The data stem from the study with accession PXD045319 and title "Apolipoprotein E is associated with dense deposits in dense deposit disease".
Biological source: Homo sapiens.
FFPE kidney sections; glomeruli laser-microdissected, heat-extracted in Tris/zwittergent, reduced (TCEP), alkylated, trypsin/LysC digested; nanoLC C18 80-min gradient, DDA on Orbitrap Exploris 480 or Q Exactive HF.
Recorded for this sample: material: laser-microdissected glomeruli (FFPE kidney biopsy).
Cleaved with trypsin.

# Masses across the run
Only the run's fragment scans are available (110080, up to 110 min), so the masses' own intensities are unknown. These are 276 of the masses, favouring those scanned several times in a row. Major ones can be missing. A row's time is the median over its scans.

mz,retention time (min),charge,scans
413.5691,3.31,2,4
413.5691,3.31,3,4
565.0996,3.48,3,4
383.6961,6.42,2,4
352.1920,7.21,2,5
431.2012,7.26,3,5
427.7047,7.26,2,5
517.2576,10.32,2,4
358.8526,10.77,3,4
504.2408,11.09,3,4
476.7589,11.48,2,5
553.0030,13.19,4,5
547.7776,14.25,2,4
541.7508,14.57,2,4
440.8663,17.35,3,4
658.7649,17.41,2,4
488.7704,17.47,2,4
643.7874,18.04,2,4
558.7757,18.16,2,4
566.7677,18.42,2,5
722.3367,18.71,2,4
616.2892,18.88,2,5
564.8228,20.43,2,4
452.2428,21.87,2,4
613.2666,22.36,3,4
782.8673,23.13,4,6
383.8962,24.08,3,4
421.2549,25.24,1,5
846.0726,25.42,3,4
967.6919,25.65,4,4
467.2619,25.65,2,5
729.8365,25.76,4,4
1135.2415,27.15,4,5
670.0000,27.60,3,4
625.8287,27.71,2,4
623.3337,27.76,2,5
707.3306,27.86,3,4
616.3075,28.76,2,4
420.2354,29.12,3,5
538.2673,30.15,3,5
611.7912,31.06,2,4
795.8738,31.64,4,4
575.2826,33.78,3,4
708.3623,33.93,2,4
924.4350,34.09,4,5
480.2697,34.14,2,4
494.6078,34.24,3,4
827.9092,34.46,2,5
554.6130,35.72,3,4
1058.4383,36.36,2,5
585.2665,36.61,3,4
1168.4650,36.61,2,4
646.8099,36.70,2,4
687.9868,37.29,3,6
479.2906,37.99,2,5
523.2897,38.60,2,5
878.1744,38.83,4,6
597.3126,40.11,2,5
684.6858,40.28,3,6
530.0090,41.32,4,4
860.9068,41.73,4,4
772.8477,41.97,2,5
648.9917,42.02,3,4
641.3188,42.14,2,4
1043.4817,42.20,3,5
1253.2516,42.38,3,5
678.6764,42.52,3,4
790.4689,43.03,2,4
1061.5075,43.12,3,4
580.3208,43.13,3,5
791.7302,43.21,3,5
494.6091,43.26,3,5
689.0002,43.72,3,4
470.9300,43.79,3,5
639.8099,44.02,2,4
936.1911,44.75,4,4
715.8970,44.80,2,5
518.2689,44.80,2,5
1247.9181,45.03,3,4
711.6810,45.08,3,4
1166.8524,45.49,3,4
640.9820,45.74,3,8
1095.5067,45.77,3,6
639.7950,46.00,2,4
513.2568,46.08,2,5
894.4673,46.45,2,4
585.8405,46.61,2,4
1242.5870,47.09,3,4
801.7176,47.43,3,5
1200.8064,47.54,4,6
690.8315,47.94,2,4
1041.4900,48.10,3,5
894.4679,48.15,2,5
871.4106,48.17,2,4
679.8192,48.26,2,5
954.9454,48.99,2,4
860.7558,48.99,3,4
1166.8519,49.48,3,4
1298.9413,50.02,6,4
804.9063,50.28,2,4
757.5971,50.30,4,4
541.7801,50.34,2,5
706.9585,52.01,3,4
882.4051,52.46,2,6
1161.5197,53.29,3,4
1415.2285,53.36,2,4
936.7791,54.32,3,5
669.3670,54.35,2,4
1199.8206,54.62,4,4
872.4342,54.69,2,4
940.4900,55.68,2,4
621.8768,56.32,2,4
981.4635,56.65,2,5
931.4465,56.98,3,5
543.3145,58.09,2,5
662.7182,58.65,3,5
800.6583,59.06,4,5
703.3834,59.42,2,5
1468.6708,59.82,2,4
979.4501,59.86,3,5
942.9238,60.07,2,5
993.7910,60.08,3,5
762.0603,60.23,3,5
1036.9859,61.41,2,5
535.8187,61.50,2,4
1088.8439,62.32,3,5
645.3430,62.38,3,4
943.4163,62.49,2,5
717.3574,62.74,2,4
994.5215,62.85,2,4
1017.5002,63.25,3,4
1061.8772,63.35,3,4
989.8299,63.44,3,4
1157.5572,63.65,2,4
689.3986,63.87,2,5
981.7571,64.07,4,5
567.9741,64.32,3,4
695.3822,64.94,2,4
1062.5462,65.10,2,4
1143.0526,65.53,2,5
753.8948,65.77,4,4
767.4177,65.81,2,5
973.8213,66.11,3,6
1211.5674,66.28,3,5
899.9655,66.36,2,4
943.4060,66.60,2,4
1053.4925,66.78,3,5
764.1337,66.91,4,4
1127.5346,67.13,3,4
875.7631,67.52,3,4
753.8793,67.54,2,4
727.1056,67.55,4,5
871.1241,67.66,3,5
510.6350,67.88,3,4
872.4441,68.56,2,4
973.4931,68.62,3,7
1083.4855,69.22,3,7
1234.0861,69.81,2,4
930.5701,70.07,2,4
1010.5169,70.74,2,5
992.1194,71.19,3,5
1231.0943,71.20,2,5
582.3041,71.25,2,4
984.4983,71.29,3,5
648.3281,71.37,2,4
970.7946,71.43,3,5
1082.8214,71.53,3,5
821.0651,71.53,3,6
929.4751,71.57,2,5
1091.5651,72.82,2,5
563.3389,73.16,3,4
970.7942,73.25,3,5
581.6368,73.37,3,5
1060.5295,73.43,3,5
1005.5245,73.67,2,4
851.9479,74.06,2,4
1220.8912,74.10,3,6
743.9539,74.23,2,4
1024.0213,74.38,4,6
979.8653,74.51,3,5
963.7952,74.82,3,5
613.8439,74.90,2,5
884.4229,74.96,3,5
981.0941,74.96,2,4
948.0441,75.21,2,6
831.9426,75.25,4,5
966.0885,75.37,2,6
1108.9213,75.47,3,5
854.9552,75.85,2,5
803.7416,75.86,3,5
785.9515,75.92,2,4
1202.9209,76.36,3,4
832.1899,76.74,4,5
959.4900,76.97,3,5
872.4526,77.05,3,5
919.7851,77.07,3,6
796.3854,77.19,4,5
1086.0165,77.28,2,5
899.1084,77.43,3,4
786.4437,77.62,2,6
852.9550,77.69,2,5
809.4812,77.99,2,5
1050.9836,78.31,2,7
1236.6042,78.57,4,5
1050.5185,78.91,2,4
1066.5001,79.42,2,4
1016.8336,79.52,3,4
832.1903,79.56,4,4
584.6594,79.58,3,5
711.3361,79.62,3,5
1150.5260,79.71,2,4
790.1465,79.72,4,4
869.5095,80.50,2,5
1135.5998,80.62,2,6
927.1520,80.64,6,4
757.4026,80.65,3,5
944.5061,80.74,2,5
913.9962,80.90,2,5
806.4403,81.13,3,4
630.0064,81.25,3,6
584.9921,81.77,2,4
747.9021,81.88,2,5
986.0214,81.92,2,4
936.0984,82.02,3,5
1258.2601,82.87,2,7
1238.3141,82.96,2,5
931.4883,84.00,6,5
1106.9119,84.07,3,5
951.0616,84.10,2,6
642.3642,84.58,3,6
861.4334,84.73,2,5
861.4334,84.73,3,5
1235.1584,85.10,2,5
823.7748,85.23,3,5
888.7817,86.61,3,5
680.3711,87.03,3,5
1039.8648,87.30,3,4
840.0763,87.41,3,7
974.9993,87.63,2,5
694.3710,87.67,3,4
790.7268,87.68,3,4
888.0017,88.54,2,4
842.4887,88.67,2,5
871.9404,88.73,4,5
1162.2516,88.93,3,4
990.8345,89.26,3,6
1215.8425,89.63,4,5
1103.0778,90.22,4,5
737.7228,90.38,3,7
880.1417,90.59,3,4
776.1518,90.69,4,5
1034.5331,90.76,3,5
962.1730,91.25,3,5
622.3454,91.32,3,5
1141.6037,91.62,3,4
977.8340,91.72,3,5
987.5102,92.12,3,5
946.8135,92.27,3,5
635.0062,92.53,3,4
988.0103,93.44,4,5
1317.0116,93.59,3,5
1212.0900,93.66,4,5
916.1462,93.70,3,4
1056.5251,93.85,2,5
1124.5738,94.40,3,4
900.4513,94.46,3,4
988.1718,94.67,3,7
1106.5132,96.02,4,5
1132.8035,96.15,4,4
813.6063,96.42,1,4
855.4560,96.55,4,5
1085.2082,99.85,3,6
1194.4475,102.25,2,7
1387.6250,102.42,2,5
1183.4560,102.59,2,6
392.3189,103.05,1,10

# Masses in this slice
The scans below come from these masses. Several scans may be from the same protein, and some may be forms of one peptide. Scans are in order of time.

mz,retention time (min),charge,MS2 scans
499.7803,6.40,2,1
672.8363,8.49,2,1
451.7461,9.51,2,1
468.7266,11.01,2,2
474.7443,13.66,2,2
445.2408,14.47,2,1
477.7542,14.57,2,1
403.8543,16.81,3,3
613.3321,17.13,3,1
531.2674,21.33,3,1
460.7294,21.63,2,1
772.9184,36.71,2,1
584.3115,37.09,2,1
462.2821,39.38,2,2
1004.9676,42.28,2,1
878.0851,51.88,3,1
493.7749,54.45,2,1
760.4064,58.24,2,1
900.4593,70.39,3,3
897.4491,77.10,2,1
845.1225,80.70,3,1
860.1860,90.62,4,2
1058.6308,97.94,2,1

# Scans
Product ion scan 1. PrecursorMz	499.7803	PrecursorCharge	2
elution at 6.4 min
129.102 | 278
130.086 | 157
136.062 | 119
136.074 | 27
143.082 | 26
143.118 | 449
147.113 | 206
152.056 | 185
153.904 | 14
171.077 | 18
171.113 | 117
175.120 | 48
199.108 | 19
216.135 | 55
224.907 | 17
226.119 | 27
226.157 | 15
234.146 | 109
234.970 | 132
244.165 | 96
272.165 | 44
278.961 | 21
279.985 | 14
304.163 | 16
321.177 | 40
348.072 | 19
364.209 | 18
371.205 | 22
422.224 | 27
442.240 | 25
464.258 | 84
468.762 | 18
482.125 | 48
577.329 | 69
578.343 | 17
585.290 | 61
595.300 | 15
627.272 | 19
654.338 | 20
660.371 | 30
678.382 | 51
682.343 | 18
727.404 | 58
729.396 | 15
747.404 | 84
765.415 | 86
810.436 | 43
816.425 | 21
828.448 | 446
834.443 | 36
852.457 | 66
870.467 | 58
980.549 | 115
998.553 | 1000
Peptide call: AVTK[Methyl]YTSSK [0.90]
Source protein: Histone H2B type 1-H (H2BC9, Q93079) (or a close relative)
Ions assigned: [(147.113, "y1+"), (234.146, "y2+"), (321.177, "y3+"), (422.224, "y4+"), (585.290, "y5+"), (727.404, "y6+"), (364.209, "y6++"), (828.448, "y7+"), (464.258, "y8++"), (171.113, "b2+"), (272.165, "b3+"), (577.329, "b5+"), (678.382, "b6+"), (765.415, "b7+"), (852.457, "b8+"), (129.102, "y1-H2O+"), (130.086, "y1-NH3+"), (216.135, "y2-H2O+"), (810.436, "y7-H2O+"), (660.371, "b6-H2O+"), (747.404, "b7-H2O+"), (834.443, "b8-H2O+"), (143.118, "a2+"), (244.165, "a3+"), (998.553, "p+"), (136.074, "Imm-Y")]

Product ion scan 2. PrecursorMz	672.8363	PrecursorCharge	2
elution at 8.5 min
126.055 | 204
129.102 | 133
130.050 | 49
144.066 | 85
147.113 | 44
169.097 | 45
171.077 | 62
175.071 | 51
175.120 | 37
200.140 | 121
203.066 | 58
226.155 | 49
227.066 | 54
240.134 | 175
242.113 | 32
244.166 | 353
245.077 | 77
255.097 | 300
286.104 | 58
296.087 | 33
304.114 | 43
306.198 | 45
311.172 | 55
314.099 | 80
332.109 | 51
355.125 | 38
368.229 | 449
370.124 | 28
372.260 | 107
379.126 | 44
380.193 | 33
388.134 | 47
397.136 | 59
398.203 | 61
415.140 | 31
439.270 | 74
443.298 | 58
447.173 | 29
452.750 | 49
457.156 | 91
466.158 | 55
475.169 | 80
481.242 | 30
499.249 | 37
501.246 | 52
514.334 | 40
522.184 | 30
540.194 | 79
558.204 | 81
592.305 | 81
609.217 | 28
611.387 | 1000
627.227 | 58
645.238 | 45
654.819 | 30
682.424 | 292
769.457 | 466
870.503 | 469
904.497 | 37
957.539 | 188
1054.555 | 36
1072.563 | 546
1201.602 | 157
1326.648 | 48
Peptide call: no confident match

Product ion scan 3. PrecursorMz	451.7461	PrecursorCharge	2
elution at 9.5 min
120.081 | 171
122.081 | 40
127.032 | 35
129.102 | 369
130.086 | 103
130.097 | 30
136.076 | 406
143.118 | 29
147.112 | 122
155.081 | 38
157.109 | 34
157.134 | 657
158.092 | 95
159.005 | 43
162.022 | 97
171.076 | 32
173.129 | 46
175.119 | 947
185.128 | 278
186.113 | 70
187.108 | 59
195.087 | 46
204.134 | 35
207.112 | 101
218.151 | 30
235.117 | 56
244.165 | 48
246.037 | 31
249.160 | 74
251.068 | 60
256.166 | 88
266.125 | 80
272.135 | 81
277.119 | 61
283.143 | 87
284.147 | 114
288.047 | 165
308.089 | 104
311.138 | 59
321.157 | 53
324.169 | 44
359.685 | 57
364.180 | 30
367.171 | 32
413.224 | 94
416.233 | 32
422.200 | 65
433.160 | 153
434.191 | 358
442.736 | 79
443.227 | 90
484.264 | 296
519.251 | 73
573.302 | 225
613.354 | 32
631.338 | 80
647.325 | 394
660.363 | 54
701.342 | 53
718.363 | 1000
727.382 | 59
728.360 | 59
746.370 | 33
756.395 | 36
Peptide call: AIAYATHR [0.99]
Source protein: Proteasome subunit beta type-8 (PSMB8, P28062)
Ions assigned: [(175.119, "y1+"), (413.224, "y3+"), (484.264, "y4+"), (647.325, "y5+"), (324.169, "y5++"), (718.363, "y6+"), (359.685, "y6++"), (416.233, "y7++"), (185.128, "b2+"), (256.166, "b3+"), (157.109, "y1-H2O+"), (158.092, "y1-NH3+"), (701.342, "y6-NH3+"), (573.302, "b6-H2O+"), (157.134, "a2+"), (442.736, "p-H2O++"), (443.227, "p-NH3++"), (136.076, "Imm-Y")]

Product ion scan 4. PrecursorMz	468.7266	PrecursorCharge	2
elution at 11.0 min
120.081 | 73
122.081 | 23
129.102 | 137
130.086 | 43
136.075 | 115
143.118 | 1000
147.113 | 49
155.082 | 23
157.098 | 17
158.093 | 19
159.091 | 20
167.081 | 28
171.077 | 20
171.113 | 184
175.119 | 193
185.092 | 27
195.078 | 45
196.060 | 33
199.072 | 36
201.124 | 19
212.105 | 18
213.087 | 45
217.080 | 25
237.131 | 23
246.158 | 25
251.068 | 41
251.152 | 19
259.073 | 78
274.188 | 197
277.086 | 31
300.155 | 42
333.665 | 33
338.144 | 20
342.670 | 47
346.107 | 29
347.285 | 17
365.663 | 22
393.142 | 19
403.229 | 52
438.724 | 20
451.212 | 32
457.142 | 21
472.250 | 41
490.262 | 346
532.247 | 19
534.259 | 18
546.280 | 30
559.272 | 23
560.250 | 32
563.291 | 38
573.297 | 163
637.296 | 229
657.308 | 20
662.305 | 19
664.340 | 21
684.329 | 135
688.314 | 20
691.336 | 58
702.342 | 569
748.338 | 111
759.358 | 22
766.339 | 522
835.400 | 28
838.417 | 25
Peptide call: GIEM[Oxidation]SEVR [0.99]
Source protein: Dihydrolipoyl dehydrogenase, mitochondrial (DLD, P09622)
Ions assigned: [(175.119, "y1+"), (274.188, "y2+"), (403.229, "y3+"), (490.262, "y4+"), (637.296, "y5+"), (766.339, "y6+"), (171.113, "b2+"), (300.155, "b3+"), (158.093, "y1-NH3+"), (472.250, "y4-H2O+"), (573.297, "y5-CH4SO+"), (702.342, "y6-CH4SO+"), (143.118, "a2+"), (199.072, "int. SE-H2O"), (217.080, "int. SE"), (259.073, "int. EM[Oxidation]-H2O"), (277.086, "int. EM[Oxidation]")]

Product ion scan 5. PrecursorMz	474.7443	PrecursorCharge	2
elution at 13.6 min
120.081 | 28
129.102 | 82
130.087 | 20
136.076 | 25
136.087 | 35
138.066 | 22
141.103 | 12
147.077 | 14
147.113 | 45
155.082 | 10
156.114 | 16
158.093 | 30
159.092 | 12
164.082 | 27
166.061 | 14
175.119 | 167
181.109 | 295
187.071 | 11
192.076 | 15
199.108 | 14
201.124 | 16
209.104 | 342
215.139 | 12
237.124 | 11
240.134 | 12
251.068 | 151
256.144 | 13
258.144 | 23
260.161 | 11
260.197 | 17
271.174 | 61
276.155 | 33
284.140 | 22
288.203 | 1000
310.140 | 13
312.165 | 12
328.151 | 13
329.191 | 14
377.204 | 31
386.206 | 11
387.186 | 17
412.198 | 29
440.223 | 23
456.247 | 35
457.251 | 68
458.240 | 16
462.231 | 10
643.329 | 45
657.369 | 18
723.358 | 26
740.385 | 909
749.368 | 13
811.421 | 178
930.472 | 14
Peptide call: HAPWQGPR [0.99]
Source protein: Tensin-2 (TNS2, Q63HR2)
Ions assigned: [(175.119, "y1+"), (329.191, "y3+"), (457.251, "y4+"), (643.329, "y5+"), (740.385, "y6+"), (811.421, "y7+"), (209.104, "b2+"), (158.093, "y1-NH3+"), (312.165, "y3-NH3+"), (440.223, "y4-NH3+"), (723.358, "y6-NH3+"), (181.109, "a2+"), (155.082, "int. GP"), (256.144, "int. PW-CO"), (284.140, "int. PW"), (412.198, "int. PWQ"), (159.092, "Imm-W")]

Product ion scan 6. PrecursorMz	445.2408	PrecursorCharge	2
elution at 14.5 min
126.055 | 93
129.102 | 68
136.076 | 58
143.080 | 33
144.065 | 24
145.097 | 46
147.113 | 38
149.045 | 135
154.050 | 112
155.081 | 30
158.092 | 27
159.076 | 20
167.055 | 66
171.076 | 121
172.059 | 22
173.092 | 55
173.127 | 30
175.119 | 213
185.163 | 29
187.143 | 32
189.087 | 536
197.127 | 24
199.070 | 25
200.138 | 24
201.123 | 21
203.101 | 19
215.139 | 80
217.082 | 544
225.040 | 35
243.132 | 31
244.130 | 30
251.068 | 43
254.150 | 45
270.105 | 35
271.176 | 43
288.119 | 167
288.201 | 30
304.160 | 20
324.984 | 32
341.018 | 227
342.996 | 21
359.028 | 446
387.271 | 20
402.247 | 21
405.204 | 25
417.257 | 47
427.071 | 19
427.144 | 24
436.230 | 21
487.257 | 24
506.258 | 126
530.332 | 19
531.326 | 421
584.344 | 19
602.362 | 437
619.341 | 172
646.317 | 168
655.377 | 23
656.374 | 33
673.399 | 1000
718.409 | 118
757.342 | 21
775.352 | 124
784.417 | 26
Peptide call: SEAASGVLR [0.99]
Source protein: Zinc finger protein 185 (ZNF185, O15231)
Ions assigned: [(175.119, "y1+"), (288.201, "y2+"), (387.271, "y3+"), (531.326, "y5+"), (602.362, "y6+"), (673.399, "y7+"), (217.082, "b2+"), (288.119, "b3+"), (158.092, "y1-NH3+"), (271.176, "y2-NH3+"), (656.374, "y7-NH3+"), (199.070, "b2-H2O+"), (270.105, "b3-H2O+"), (189.087, "a2+"), (143.080, "int. AA"), (159.076, "int. AS"), (244.130, "int. SGV")]

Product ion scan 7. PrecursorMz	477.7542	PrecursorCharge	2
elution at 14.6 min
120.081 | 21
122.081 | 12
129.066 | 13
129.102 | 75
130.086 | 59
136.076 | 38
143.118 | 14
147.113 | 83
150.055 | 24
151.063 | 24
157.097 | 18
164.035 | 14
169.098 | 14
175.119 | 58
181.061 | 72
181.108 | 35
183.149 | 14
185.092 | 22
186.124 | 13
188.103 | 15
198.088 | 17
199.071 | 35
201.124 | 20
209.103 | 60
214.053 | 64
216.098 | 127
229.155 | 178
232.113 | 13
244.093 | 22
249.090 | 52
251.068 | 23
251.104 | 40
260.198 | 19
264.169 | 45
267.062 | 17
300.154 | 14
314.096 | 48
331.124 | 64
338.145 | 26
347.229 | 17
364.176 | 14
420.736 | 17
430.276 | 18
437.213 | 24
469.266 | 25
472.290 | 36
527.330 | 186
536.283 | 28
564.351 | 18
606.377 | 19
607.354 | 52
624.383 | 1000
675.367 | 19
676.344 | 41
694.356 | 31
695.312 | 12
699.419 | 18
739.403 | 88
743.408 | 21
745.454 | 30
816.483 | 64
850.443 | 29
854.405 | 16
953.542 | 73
Peptide call: SQDPPALAR [0.99]
Source protein: Zinc finger protein 185 (ZNF185, O15231)
Ions assigned: [(175.119, "y1+"), (430.276, "y4+"), (527.330, "y5+"), (264.169, "y5++"), (624.383, "y6+"), (739.403, "y7+"), (216.098, "b2+"), (331.124, "b3+"), (607.354, "y6-NH3+"), (850.443, "y8-NH3+"), (198.088, "b2-H2O+"), (199.071, "b2-NH3+"), (314.096, "b3-NH3+"), (188.103, "a2+"), (169.098, "int. PA"), (244.093, "int. QD")]
Apparently also in the isolation window: HAEVVASIK, charge 2, m/z 477.27; its peaks: y1+ 147.113, b2+ 209.103, y2+ 260.198, b3+ 338.145, y3+ 347.229, b4+ 437.213, b5+ 536.283, b7+ 694.356, y8+ 816.483

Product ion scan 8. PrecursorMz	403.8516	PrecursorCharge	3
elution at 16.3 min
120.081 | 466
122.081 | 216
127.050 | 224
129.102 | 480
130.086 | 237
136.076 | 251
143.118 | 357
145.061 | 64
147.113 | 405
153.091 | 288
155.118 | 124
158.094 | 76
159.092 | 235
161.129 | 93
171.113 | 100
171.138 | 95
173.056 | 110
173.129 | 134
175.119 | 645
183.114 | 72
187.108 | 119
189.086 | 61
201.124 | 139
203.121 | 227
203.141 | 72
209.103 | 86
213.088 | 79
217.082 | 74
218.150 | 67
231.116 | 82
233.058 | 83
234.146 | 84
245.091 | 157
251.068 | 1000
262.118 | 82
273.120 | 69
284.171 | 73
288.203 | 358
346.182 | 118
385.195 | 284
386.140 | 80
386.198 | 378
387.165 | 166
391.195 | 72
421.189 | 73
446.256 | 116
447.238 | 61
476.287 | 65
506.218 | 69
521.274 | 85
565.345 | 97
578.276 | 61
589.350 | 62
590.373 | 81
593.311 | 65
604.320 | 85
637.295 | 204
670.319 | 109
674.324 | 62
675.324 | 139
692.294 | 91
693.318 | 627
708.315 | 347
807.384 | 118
Peptide call: GDVMVTC[Carbamidomethyl]YHK [0.90]
Source protein: Tensin-2 (TNS2, Q63HR2)
Ions assigned: [(147.113, "y1+"), (284.171, "y2+"), (447.238, "y3+"), (708.315, "y5+"), (807.384, "y6+"), (173.056, "b2+"), (129.102, "y1-H2O+"), (130.086, "y1-NH3+"), (145.061, "a2+"), (136.076, "Imm-Y")]

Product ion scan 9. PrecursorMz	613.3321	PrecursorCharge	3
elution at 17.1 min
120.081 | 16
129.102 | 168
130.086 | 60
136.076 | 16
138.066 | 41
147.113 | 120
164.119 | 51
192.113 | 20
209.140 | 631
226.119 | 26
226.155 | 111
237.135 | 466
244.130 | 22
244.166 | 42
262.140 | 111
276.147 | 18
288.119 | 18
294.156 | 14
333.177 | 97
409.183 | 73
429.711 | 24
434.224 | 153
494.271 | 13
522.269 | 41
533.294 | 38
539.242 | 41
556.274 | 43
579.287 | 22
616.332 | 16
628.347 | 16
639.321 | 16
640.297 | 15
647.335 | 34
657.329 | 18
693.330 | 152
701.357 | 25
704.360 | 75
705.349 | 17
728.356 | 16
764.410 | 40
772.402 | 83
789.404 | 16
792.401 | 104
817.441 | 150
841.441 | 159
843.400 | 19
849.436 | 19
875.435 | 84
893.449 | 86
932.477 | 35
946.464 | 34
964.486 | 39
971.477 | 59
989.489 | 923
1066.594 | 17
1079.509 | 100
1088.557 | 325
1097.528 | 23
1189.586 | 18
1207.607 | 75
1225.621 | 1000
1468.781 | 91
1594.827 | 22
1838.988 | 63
Peptide call: SGPKPFSAPKPQTSPSPK [0.90]
Source protein: Adenylyl cyclase-associated protein 1 (CAP1, Q01518)
Ions assigned: [(147.113, "y1+"), (244.166, "y2+"), (616.332, "y6+"), (841.441, "y8+"), (1066.594, "y10+"), (1468.781, "y14+"), (701.357, "b7+"), (772.402, "b8+"), (1594.827, "b16+"), (129.102, "y1-H2O+"), (130.086, "y1-NH3+"), (226.155, "y2-H2O+"), (789.404, "b16-NH3++"), (120.081, "Imm-F")]
Apparently also in the isolation window: HVGDLGNVTADK, charge 2, m/z 613.31; its peaks: b2+ 237.135, y2+ 262.140, b3+ 294.156, y3+ 333.177, b4+ 409.183, y4+ 434.224, b5+ 522.269, y5+ 533.294, b6+ 579.287, y6+ 647.335, b7+ 693.330, y7+ 704.360, b8+ 792.401, y8+ 817.441, b9+ 893.449, b10+ 964.486, y10+ 989.489, b11+ 1079.509, y11+ 1088.557

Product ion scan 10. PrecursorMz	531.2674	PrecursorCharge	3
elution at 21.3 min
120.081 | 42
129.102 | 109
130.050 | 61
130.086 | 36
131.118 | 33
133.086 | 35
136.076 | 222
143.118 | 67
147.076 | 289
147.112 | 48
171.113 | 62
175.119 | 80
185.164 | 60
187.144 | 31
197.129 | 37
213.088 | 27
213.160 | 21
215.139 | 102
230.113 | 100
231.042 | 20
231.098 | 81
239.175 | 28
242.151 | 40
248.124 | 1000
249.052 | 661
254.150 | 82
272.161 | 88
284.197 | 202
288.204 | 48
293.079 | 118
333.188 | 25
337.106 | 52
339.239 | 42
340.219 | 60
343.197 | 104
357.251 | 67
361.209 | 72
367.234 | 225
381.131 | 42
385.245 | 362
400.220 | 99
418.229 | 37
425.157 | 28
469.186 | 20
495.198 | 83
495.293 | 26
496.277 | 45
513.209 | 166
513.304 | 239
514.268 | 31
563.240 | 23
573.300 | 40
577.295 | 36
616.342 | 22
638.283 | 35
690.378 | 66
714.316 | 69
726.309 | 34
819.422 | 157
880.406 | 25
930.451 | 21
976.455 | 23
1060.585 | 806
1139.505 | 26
Peptide call: KGPGLYYVDEHGTR [0.90]
Source protein: Proteasome subunit beta type-8 (PSMB8, P28062)
Ions assigned: [(175.119, "y1+"), (333.188, "y3+"), (714.316, "y6+"), (976.455, "y8+"), (1139.505, "y9+"), (616.342, "b6+"), (133.086, "b3-H2O++"), (136.076, "Imm-Y")]

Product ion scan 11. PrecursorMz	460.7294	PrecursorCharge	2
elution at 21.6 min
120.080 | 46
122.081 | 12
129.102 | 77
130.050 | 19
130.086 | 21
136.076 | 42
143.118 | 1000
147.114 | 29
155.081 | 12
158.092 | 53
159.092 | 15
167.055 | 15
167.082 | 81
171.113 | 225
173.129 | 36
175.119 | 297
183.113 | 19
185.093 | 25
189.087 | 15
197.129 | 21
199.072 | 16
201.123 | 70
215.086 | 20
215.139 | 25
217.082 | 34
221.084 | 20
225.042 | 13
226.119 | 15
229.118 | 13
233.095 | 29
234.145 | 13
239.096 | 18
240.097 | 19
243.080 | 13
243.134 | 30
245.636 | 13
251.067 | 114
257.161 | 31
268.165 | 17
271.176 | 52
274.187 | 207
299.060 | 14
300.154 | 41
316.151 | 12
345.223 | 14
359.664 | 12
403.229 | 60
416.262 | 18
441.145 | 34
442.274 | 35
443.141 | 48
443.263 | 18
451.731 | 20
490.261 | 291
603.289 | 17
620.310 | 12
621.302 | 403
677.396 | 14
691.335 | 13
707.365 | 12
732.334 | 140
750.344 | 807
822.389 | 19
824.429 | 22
Relative to scan 4, the neutral mass is about 15.99 Da lighter. Shared peaks include scan 4's b2+, b3+, y1+, y2+, y3+ and y4+. Shifted by that mass: scan 4's y5+ to 621.302, y6+ to 750.344.
Peptide call: GIEMSEVR [0.99]
Source protein: Dihydrolipoyl dehydrogenase, mitochondrial (DLD, P09622)
Ions assigned: [(175.119, "y1+"), (274.187, "y2+"), (403.229, "y3+"), (490.261, "y4+"), (245.636, "y4++"), (621.302, "y5+"), (750.344, "y6+"), (171.113, "b2+"), (300.154, "b3+"), (158.092, "y1-NH3+"), (257.161, "y2-NH3+"), (603.289, "y5-H2O+"), (732.334, "y6-H2O+"), (143.118, "a2+"), (189.087, "int. SE-CO"), (199.072, "int. SE-H2O"), (201.123, "int. EV-CO"), (215.139, "int. IE-CO"), (217.082, "int. SE"), (229.118, "int. EV"), (243.134, "int. IE"), (316.151, "int. SEV")]

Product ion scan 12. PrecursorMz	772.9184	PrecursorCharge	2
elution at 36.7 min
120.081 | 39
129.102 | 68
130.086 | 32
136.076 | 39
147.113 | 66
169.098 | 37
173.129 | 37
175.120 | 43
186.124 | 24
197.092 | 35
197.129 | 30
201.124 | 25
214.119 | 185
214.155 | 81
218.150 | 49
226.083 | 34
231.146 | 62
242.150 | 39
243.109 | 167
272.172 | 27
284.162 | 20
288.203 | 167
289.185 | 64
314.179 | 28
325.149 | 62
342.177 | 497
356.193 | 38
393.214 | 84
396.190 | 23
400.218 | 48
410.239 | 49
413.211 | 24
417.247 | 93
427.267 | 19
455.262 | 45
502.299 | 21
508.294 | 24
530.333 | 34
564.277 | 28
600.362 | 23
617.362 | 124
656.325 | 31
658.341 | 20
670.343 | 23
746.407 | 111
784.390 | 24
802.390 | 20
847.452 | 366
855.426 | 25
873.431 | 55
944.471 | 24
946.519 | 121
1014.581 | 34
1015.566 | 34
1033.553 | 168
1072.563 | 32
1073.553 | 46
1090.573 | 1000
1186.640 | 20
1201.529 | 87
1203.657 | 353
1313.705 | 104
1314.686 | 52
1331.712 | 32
Peptide call: NVAGEVKTQ[Deamidated]EVTLR [0.95]
Source protein: Peroxidasin homolog (PXDN, Q92626)
Ions assigned: [(175.120, "y1+"), (288.203, "y2+"), (617.362, "y5+"), (746.407, "y6+"), (847.452, "y7+"), (1203.657, "y10+"), (1331.712, "y12+"), (214.119, "b2+"), (342.177, "b4+"), (400.218, "b8++"), (1186.640, "y10-NH3+"), (1313.705, "y12-H2O+"), (1314.686, "y12-NH3+"), (197.092, "b2-NH3+"), (325.149, "b4-NH3+"), (186.124, "a2+"), (173.129, "int. VT-CO"), (201.124, "int. VT")]

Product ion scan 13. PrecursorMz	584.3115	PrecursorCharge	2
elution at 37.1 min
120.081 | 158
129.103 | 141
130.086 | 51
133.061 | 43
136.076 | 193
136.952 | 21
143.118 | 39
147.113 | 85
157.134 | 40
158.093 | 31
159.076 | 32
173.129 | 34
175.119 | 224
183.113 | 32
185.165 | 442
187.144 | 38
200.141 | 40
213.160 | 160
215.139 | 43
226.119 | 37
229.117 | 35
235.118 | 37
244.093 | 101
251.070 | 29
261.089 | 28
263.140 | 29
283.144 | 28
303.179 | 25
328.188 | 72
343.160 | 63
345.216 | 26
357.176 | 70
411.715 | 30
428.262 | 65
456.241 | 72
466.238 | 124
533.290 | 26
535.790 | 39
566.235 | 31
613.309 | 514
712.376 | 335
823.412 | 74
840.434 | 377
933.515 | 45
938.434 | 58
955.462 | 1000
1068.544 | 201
Peptide call: VLDQVFYQR [0.99]
Source protein: Rho guanine nucleotide exchange factor 12 (ARHGEF12, Q9NZN5)
Ions assigned: [(175.119, "y1+"), (303.179, "y2+"), (466.238, "y3+"), (613.309, "y4+"), (712.376, "y5+"), (840.434, "y6+"), (955.462, "y7+"), (1068.544, "y8+"), (213.160, "b2+"), (328.188, "b3+"), (456.241, "b4+"), (158.093, "y1-NH3+"), (823.412, "y6-NH3+"), (938.434, "y7-NH3+"), (185.165, "a2+"), (229.117, "int. LD"), (244.093, "int. DQ"), (343.160, "int. DQV"), (357.176, "int. LDQ"), (120.081, "Imm-F"), (136.076, "Imm-Y")]

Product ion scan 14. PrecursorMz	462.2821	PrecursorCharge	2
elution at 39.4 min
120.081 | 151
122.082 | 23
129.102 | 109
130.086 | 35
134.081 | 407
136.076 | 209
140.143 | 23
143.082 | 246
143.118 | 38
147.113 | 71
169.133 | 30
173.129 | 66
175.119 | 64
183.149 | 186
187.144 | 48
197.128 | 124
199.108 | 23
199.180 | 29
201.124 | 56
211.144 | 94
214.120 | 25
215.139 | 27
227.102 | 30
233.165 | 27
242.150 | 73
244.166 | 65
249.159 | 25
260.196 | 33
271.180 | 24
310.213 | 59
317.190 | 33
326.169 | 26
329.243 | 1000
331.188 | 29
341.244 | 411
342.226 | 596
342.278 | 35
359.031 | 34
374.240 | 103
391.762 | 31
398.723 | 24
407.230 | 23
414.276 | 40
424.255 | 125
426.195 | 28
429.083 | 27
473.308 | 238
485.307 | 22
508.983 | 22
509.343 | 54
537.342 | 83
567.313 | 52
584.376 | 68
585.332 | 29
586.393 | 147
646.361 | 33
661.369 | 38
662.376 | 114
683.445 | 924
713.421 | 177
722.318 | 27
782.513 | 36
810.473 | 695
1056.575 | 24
Peptide call: LPEVQLPK [0.99]
Source protein: Periaxin (PRX, Q9BXM0)
Ions assigned: [(147.113, "y1+"), (244.166, "y2+"), (485.307, "y4+"), (584.376, "y5+"), (713.421, "y6+"), (810.473, "y7+"), (211.144, "b2+"), (567.313, "b5+"), (129.102, "y1-H2O+"), (130.086, "y1-NH3+"), (183.149, "a2+"), (326.169, "int. PEV")]
Apparently also in the isolation window: AAVPIVNLK, charge 2, m/z 462.80; its peaks: b2+ 143.082, b3+ 242.150, y2+ 260.196, y3+ 374.240, y4+ 473.308, y5+ 586.393, y6+ 683.445, y7+ 782.513

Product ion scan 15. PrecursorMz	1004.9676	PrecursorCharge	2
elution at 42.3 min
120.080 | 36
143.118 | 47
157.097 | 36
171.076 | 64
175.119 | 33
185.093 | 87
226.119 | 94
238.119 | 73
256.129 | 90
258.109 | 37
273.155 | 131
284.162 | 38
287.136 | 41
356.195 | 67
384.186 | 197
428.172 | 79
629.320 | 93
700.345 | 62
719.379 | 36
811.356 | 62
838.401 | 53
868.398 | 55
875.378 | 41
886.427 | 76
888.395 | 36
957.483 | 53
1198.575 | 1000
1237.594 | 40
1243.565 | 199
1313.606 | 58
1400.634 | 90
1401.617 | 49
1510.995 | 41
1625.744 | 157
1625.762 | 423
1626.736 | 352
Peptide call: PSAQPQSDPGSAWAGPWGGR [0.99]
Source protein: Dendrin (DDN, O94850)
Ions assigned: [(175.119, "y1+"), (629.320, "y6+"), (700.345, "y7+"), (886.427, "y8+"), (957.483, "y9+"), (1198.575, "y12+"), (1313.606, "y13+"), (1400.634, "y14+"), (1625.744, "y16+"), (185.093, "b2+"), (256.129, "b3+"), (384.186, "b4+"), (811.356, "b8+"), (868.398, "y17-H2O++"), (238.119, "b3-H2O+"), (157.097, "a2+"), (356.195, "a4+"), (226.119, "int. QP"), (287.136, "int. SAQ")]

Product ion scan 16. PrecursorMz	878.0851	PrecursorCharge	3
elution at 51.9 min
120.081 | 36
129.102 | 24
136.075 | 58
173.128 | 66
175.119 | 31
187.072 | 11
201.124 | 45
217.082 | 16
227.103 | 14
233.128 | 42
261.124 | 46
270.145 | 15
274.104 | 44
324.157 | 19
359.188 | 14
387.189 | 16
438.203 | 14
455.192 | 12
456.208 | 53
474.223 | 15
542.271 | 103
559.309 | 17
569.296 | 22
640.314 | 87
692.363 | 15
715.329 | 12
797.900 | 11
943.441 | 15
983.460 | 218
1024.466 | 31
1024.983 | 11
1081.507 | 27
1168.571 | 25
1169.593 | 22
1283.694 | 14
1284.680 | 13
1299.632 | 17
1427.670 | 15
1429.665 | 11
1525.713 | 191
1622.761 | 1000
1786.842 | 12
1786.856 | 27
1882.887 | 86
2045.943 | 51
Peptide call: SLSEGLYPYPPEMGKPATGDFGYR [0.90]
Source protein: Tensin-2 (TNS2, Q63HR2)
Ions assigned: [(175.119, "y1+"), (542.271, "y4+"), (983.460, "y9+"), (1168.571, "y11+"), (1299.632, "y12+"), (1525.713, "y14+"), (1622.761, "y15+"), (1882.887, "y17+"), (2045.943, "y18+"), (201.124, "b2+"), (474.223, "b5+"), (270.145, "b3-H2O+"), (456.208, "b5-H2O+"), (569.296, "b6-H2O+"), (173.128, "a2+"), (187.072, "int. EG"), (217.082, "int. SE"), (227.103, "int. PE"), (233.128, "int. YP-CO"), (261.124, "int. YP"), (274.104, "int. SEG"), (324.157, "int. PPE"), (387.189, "int. LSEG"), (640.314, "int. PPEMGK"), (120.081, "Imm-F"), (136.075, "Imm-Y")]

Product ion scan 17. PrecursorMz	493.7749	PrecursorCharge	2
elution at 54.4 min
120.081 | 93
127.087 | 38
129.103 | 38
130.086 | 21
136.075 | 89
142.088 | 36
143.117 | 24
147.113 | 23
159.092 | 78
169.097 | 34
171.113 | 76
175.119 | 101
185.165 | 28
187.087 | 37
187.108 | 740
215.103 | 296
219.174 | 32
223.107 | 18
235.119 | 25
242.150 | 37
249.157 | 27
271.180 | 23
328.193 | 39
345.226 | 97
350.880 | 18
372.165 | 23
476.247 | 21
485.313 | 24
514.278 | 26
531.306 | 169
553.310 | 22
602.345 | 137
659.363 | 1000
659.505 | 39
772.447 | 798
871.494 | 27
Peptide call: DVLGAWGLR [0.99]
Source protein: Dendrin (DDN, O94850)
Ions assigned: [(175.119, "y1+"), (345.226, "y3+"), (531.306, "y4+"), (602.345, "y5+"), (659.363, "y6+"), (772.447, "y7+"), (215.103, "b2+"), (328.193, "b3+"), (271.180, "y2-NH3+"), (514.278, "y4-NH3+"), (187.108, "a2+"), (143.117, "int. LG-CO"), (171.113, "int. LG"), (242.150, "int. LGA"), (372.165, "int. GAWG"), (159.092, "Imm-W")]

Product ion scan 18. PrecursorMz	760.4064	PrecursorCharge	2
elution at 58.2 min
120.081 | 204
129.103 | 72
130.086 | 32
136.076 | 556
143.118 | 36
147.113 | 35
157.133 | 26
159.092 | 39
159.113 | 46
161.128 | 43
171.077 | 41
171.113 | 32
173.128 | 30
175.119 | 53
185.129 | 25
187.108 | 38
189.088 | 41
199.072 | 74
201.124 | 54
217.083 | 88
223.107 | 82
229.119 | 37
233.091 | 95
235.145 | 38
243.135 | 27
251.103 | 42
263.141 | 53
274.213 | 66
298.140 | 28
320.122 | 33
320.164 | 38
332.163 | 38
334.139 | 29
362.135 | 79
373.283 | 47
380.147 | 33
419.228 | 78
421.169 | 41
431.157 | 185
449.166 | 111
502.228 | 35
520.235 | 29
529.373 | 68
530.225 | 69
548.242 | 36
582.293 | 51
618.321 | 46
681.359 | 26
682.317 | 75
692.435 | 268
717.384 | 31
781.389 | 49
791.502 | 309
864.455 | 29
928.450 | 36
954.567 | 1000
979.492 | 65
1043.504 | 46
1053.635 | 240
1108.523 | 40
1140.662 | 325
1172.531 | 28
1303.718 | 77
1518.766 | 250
Peptide call: ESYSVYVYK[Acetyl]VLK [0.90]
Source protein: Histone H2B type 1-H (H2BC9, Q93079) (or a close relative)
Ions assigned: [(147.113, "y1+"), (529.373, "y4+"), (692.435, "y5+"), (791.502, "y6+"), (954.567, "y7+"), (1053.635, "y8+"), (1140.662, "y9+"), (1303.718, "y10+"), (217.083, "b2+"), (380.147, "b3+"), (129.103, "y1-H2O+"), (130.086, "y1-NH3+"), (199.072, "b2-H2O+"), (362.135, "b3-H2O+"), (449.166, "b4-H2O+"), (548.242, "b5-H2O+"), (189.088, "a2+"), (159.113, "int. SV-CO"), (187.108, "int. SV"), (223.107, "int. SY-CO"), (233.091, "int. SY-H2O"), (235.145, "int. VY-CO"), (251.103, "int. SY"), (263.141, "int. VY"), (136.076, "Imm-Y"), (143.118, "Imm-K(ac)")]

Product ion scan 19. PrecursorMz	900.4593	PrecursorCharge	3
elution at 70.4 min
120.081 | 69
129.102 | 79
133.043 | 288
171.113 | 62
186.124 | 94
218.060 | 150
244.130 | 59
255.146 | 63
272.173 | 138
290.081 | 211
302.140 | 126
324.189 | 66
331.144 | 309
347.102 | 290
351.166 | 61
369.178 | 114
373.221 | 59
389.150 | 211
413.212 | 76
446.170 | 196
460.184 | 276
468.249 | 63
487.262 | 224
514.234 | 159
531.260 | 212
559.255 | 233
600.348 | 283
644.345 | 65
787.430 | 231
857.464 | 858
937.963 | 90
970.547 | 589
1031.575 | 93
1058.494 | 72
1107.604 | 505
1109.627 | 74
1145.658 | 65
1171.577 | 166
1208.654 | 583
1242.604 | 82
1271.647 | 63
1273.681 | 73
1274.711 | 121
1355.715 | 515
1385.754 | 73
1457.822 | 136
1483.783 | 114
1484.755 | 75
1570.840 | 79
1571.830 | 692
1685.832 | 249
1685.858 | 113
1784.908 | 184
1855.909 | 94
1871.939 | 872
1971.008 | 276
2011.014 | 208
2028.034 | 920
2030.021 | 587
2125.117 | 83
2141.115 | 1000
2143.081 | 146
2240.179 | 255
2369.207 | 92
Peptide call: LGC[Carbamidomethyl]EVLGVSVDSQFTHLAWINTPR [0.99]
Source protein: Peroxiredoxin-2 (PRDX2, P32119)
Ions assigned: [(272.173, "y2+"), (373.221, "y3+"), (487.262, "y4+"), (600.348, "y5+"), (857.464, "y7+"), (970.547, "y8+"), (1107.604, "y9+"), (1208.654, "y10+"), (1355.715, "y11+"), (1483.783, "y12+"), (1685.832, "y14+"), (1784.908, "y15+"), (1871.939, "y16+"), (1971.008, "y17+"), (2028.034, "y18+"), (2141.115, "y19+"), (2240.179, "y20+"), (2369.207, "y21+"), (171.113, "b2+"), (331.144, "b3+"), (460.184, "b4+"), (559.255, "b5+"), (255.146, "y2-NH3+"), (2011.014, "y18-NH3+"), (531.260, "a5+"), (218.060, "int. GC[Carbamidomethyl]"), (244.130, "int. GVS"), (290.081, "int. C[Carbamidomethyl]E"), (347.102, "int. GC[Carbamidomethyl]E"), (389.150, "int. C[Carbamidomethyl]EV"), (446.170, "int. GC[Carbamidomethyl]EV"), (120.081, "Imm-F"), (133.043, "Imm-C(cam)")]

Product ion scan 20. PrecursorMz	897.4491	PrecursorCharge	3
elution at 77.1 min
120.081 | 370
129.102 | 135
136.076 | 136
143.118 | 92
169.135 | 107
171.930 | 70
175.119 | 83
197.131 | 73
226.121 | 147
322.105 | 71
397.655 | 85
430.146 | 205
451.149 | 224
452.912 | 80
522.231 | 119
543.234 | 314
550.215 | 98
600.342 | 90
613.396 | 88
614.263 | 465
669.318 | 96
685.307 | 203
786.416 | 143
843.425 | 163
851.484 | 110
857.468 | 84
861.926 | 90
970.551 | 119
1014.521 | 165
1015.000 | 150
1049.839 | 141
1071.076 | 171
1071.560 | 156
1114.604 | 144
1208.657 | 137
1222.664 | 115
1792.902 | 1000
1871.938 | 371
Against scan 19, the neutral mass is about 9.03 Da lighter. Shared peaks include scan 19's y5+, y7+, y8+, y10+ and y16+. Shifted by that mass: that scan's b3+ to 322.105, b4+ to 451.149, b5+ to 550.215.
Peptide call: LGC[Trioxidation]EVLGVSVDSQFTHLAWINTPR [0.85]
Source protein: Peroxiredoxin-2 (PRDX2, P32119)
Ions assigned: [(175.119, "y1+"), (600.342, "y5+"), (786.416, "y6+"), (857.468, "y7+"), (970.551, "y8+"), (1208.657, "y10+"), (843.425, "y14++"), (1871.938, "y16+"), (1014.521, "y18++"), (1071.076, "y19++"), (322.105, "b3+"), (451.149, "b4+"), (550.215, "b5+"), (143.118, "a2+"), (120.081, "Imm-F")]

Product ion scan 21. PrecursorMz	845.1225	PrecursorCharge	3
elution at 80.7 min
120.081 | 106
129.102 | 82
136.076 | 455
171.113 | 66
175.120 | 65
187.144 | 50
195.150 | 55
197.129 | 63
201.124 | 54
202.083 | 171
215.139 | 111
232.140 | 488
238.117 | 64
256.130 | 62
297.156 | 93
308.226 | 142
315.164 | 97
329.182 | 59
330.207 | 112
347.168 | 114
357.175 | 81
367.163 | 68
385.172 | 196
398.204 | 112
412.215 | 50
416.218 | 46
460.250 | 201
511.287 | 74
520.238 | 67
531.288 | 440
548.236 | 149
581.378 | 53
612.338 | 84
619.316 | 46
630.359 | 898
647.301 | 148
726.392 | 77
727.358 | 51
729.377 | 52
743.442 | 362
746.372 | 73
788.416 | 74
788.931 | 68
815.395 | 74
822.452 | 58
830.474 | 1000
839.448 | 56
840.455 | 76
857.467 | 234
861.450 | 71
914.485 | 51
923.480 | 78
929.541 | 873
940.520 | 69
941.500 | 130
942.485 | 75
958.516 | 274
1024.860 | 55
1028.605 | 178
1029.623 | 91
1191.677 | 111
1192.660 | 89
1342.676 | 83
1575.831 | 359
Peptide call: NSITLTNLTPGTEYVVSIVALN[Deamidated]GR [0.99]
Source protein: Fibronectin (FN1, P02751)
Ions assigned: [(175.120, "y1+"), (232.140, "y2+"), (347.168, "y3+"), (460.250, "y4+"), (531.288, "y5+"), (630.359, "y6+"), (743.442, "y7+"), (830.474, "y8+"), (929.541, "y9+"), (1028.605, "y10+"), (1191.677, "y11+"), (1575.831, "y15+"), (788.416, "y15++"), (202.083, "b2+"), (315.164, "b3+"), (416.218, "b4+"), (857.467, "b8+"), (958.516, "b9+"), (1342.676, "b13+"), (297.156, "b3-H2O+"), (398.204, "b4-H2O+"), (511.287, "b5-H2O+"), (612.338, "b6-H2O+"), (726.392, "b7-H2O+"), (727.358, "b7-NH3+"), (840.455, "b8-NH3+"), (940.520, "b9-H2O+"), (941.500, "b9-NH3+"), (839.448, "p-NH3+++"), (171.113, "int. VA"), (187.144, "int. IT-CO"), (197.129, "int. IT-H2O"), (201.124, "int. SI"), (215.139, "int. IT"), (238.117, "int. TPG-H2O"), (256.130, "int. TPG"), (329.182, "int. LTN"), (357.175, "int. TPGT"), (385.172, "int. PGTE"), (548.236, "int. PGTEY"), (647.301, "int. PGTEYV"), (136.076, "Imm-Y")]

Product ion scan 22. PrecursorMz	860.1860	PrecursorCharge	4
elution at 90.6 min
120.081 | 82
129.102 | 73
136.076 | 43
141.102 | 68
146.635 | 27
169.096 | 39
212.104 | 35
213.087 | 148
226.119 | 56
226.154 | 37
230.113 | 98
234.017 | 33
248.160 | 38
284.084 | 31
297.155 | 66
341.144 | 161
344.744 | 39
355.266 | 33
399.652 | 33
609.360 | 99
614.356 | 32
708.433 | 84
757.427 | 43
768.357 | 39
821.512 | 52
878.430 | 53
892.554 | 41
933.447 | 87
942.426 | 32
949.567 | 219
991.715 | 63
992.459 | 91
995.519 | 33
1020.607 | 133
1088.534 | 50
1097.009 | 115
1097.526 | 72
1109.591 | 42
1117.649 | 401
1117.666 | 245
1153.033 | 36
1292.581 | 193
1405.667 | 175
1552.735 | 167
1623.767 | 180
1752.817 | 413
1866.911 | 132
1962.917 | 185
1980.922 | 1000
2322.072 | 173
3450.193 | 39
Peptide call: KPGSPWENVC[Carbamidomethyl]HLFAELDPDQPAGAIVTFITK [0.99]
Source protein: Tensin-2 (TNS2, Q63HR2)
Ions assigned: [(248.160, "y2+"), (609.360, "y5+"), (708.433, "y6+"), (821.512, "y7+"), (892.554, "y8+"), (949.567, "y9+"), (1020.607, "y10+"), (1117.666, "y11+"), (226.154, "b2+"), (1292.581, "b11+"), (1405.667, "b12+"), (1552.735, "b13+"), (1623.767, "b14+"), (1752.817, "b15+"), (933.447, "b16++"), (1980.922, "b17+"), (1097.009, "b19++"), (129.102, "y1-H2O+"), (614.356, "y12-H2O++"), (768.357, "b13-NH3++"), (1962.917, "b17-H2O+"), (141.102, "int. PA-CO"), (169.096, "int. PA"), (213.087, "int. DP"), (226.119, "int. QP"), (297.155, "int. QPA"), (341.144, "int. PDQ"), (120.081, "Imm-F")]

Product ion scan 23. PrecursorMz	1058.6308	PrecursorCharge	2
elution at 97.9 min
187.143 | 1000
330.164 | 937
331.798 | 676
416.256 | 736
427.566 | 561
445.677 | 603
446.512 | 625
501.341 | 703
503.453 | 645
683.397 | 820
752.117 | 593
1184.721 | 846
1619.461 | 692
Peptide call: TIDLYTLLLEDILVLLQK [0.60]
Source protein: Rho guanine nucleotide exchange factor 12 (ARHGEF12, Q9NZN5), if the peptide is right
Ions assigned: [(501.341, "y4+"), (330.164, "b3+"), (187.143, "a2+")]

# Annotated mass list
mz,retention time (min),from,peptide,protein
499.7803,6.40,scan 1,AVTK[Methyl]YTSSK,H2BC9 (or a close relative)
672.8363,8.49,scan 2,unknown,-
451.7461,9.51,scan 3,AIAYATHR,PSMB8
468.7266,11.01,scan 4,GIEM[Oxidation]SEVR,DLD
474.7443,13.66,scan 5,HAPWQGPR,TNS2
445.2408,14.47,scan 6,SEAASGVLR,ZNF185
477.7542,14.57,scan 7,SQDPPALAR,ZNF185
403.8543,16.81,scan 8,GDVMVTC[Carbamidomethyl]YHK,TNS2
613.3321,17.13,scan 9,SGPKPFSAPKPQTSPSPK,CAP1
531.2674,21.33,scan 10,KGPGLYYVDEHGTR,PSMB8
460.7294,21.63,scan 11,GIEMSEVR,DLD
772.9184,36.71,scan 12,NVAGEVKTQ[Deamidated]EVTLR,PXDN
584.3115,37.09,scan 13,VLDQVFYQR,ARHGEF12
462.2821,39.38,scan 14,LPEVQLPK,PRX
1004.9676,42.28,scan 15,PSAQPQSDPGSAWAGPWGGR,DDN
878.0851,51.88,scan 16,SLSEGLYPYPPEMGKPATGDFGYR,TNS2
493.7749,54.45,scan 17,DVLGAWGLR,DDN
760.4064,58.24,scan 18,ESYSVYVYK[Acetyl]VLK,H2BC9 (or a close relative)
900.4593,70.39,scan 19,LGC[Carbamidomethyl]EVLGVSVDSQFTHLAWINTPR,PRDX2
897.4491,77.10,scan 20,LGC[Trioxidation]EVLGVSVDSQFTHLAWINTPR,PRDX2
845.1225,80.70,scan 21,NSITLTNLTPGTEYVVSIVALN[Deamidated]GR,FN1
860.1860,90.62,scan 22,KPGSPWENVC[Carbamidomethyl]HLFAELDPDQPAGAIVTFITK,TNS2
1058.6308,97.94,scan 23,TIDLYTLLLEDILVLLQK (uncertain),"ARHGEF12, if the peptide is right"

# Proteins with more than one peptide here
- Scans 1 and 18: 2 peptides of Histone H2B type 1-H (H2BC9, Q93079). These scans cover residues 36-47 and 118-126 of its 126 residues. Each could also come from a close relative.
- Scans 3 and 10: 2 peptides of Proteasome subunit beta type-8 (PSMB8, P28062). These scans cover residues 179-192 and 231-238 of its 276 residues.
- Scans 5, 8, 16 and 22: 4 peptides of Tensin-2 (TNS2, Q63HR2). These scans cover residues 362-371, 646-669, 1014-1021 and 1372-1402 of its 1409 residues.
- Scans 6 and 7: 2 peptides of Zinc finger protein 185 (ZNF185, O15231). These scans cover residues 178-186 and 231-239 of its 689 residues.
- Scans 15 and 17: 2 peptides of Dendrin (DDN, O94850). These scans cover residues 177-196 and 280-288 of its 711 residues.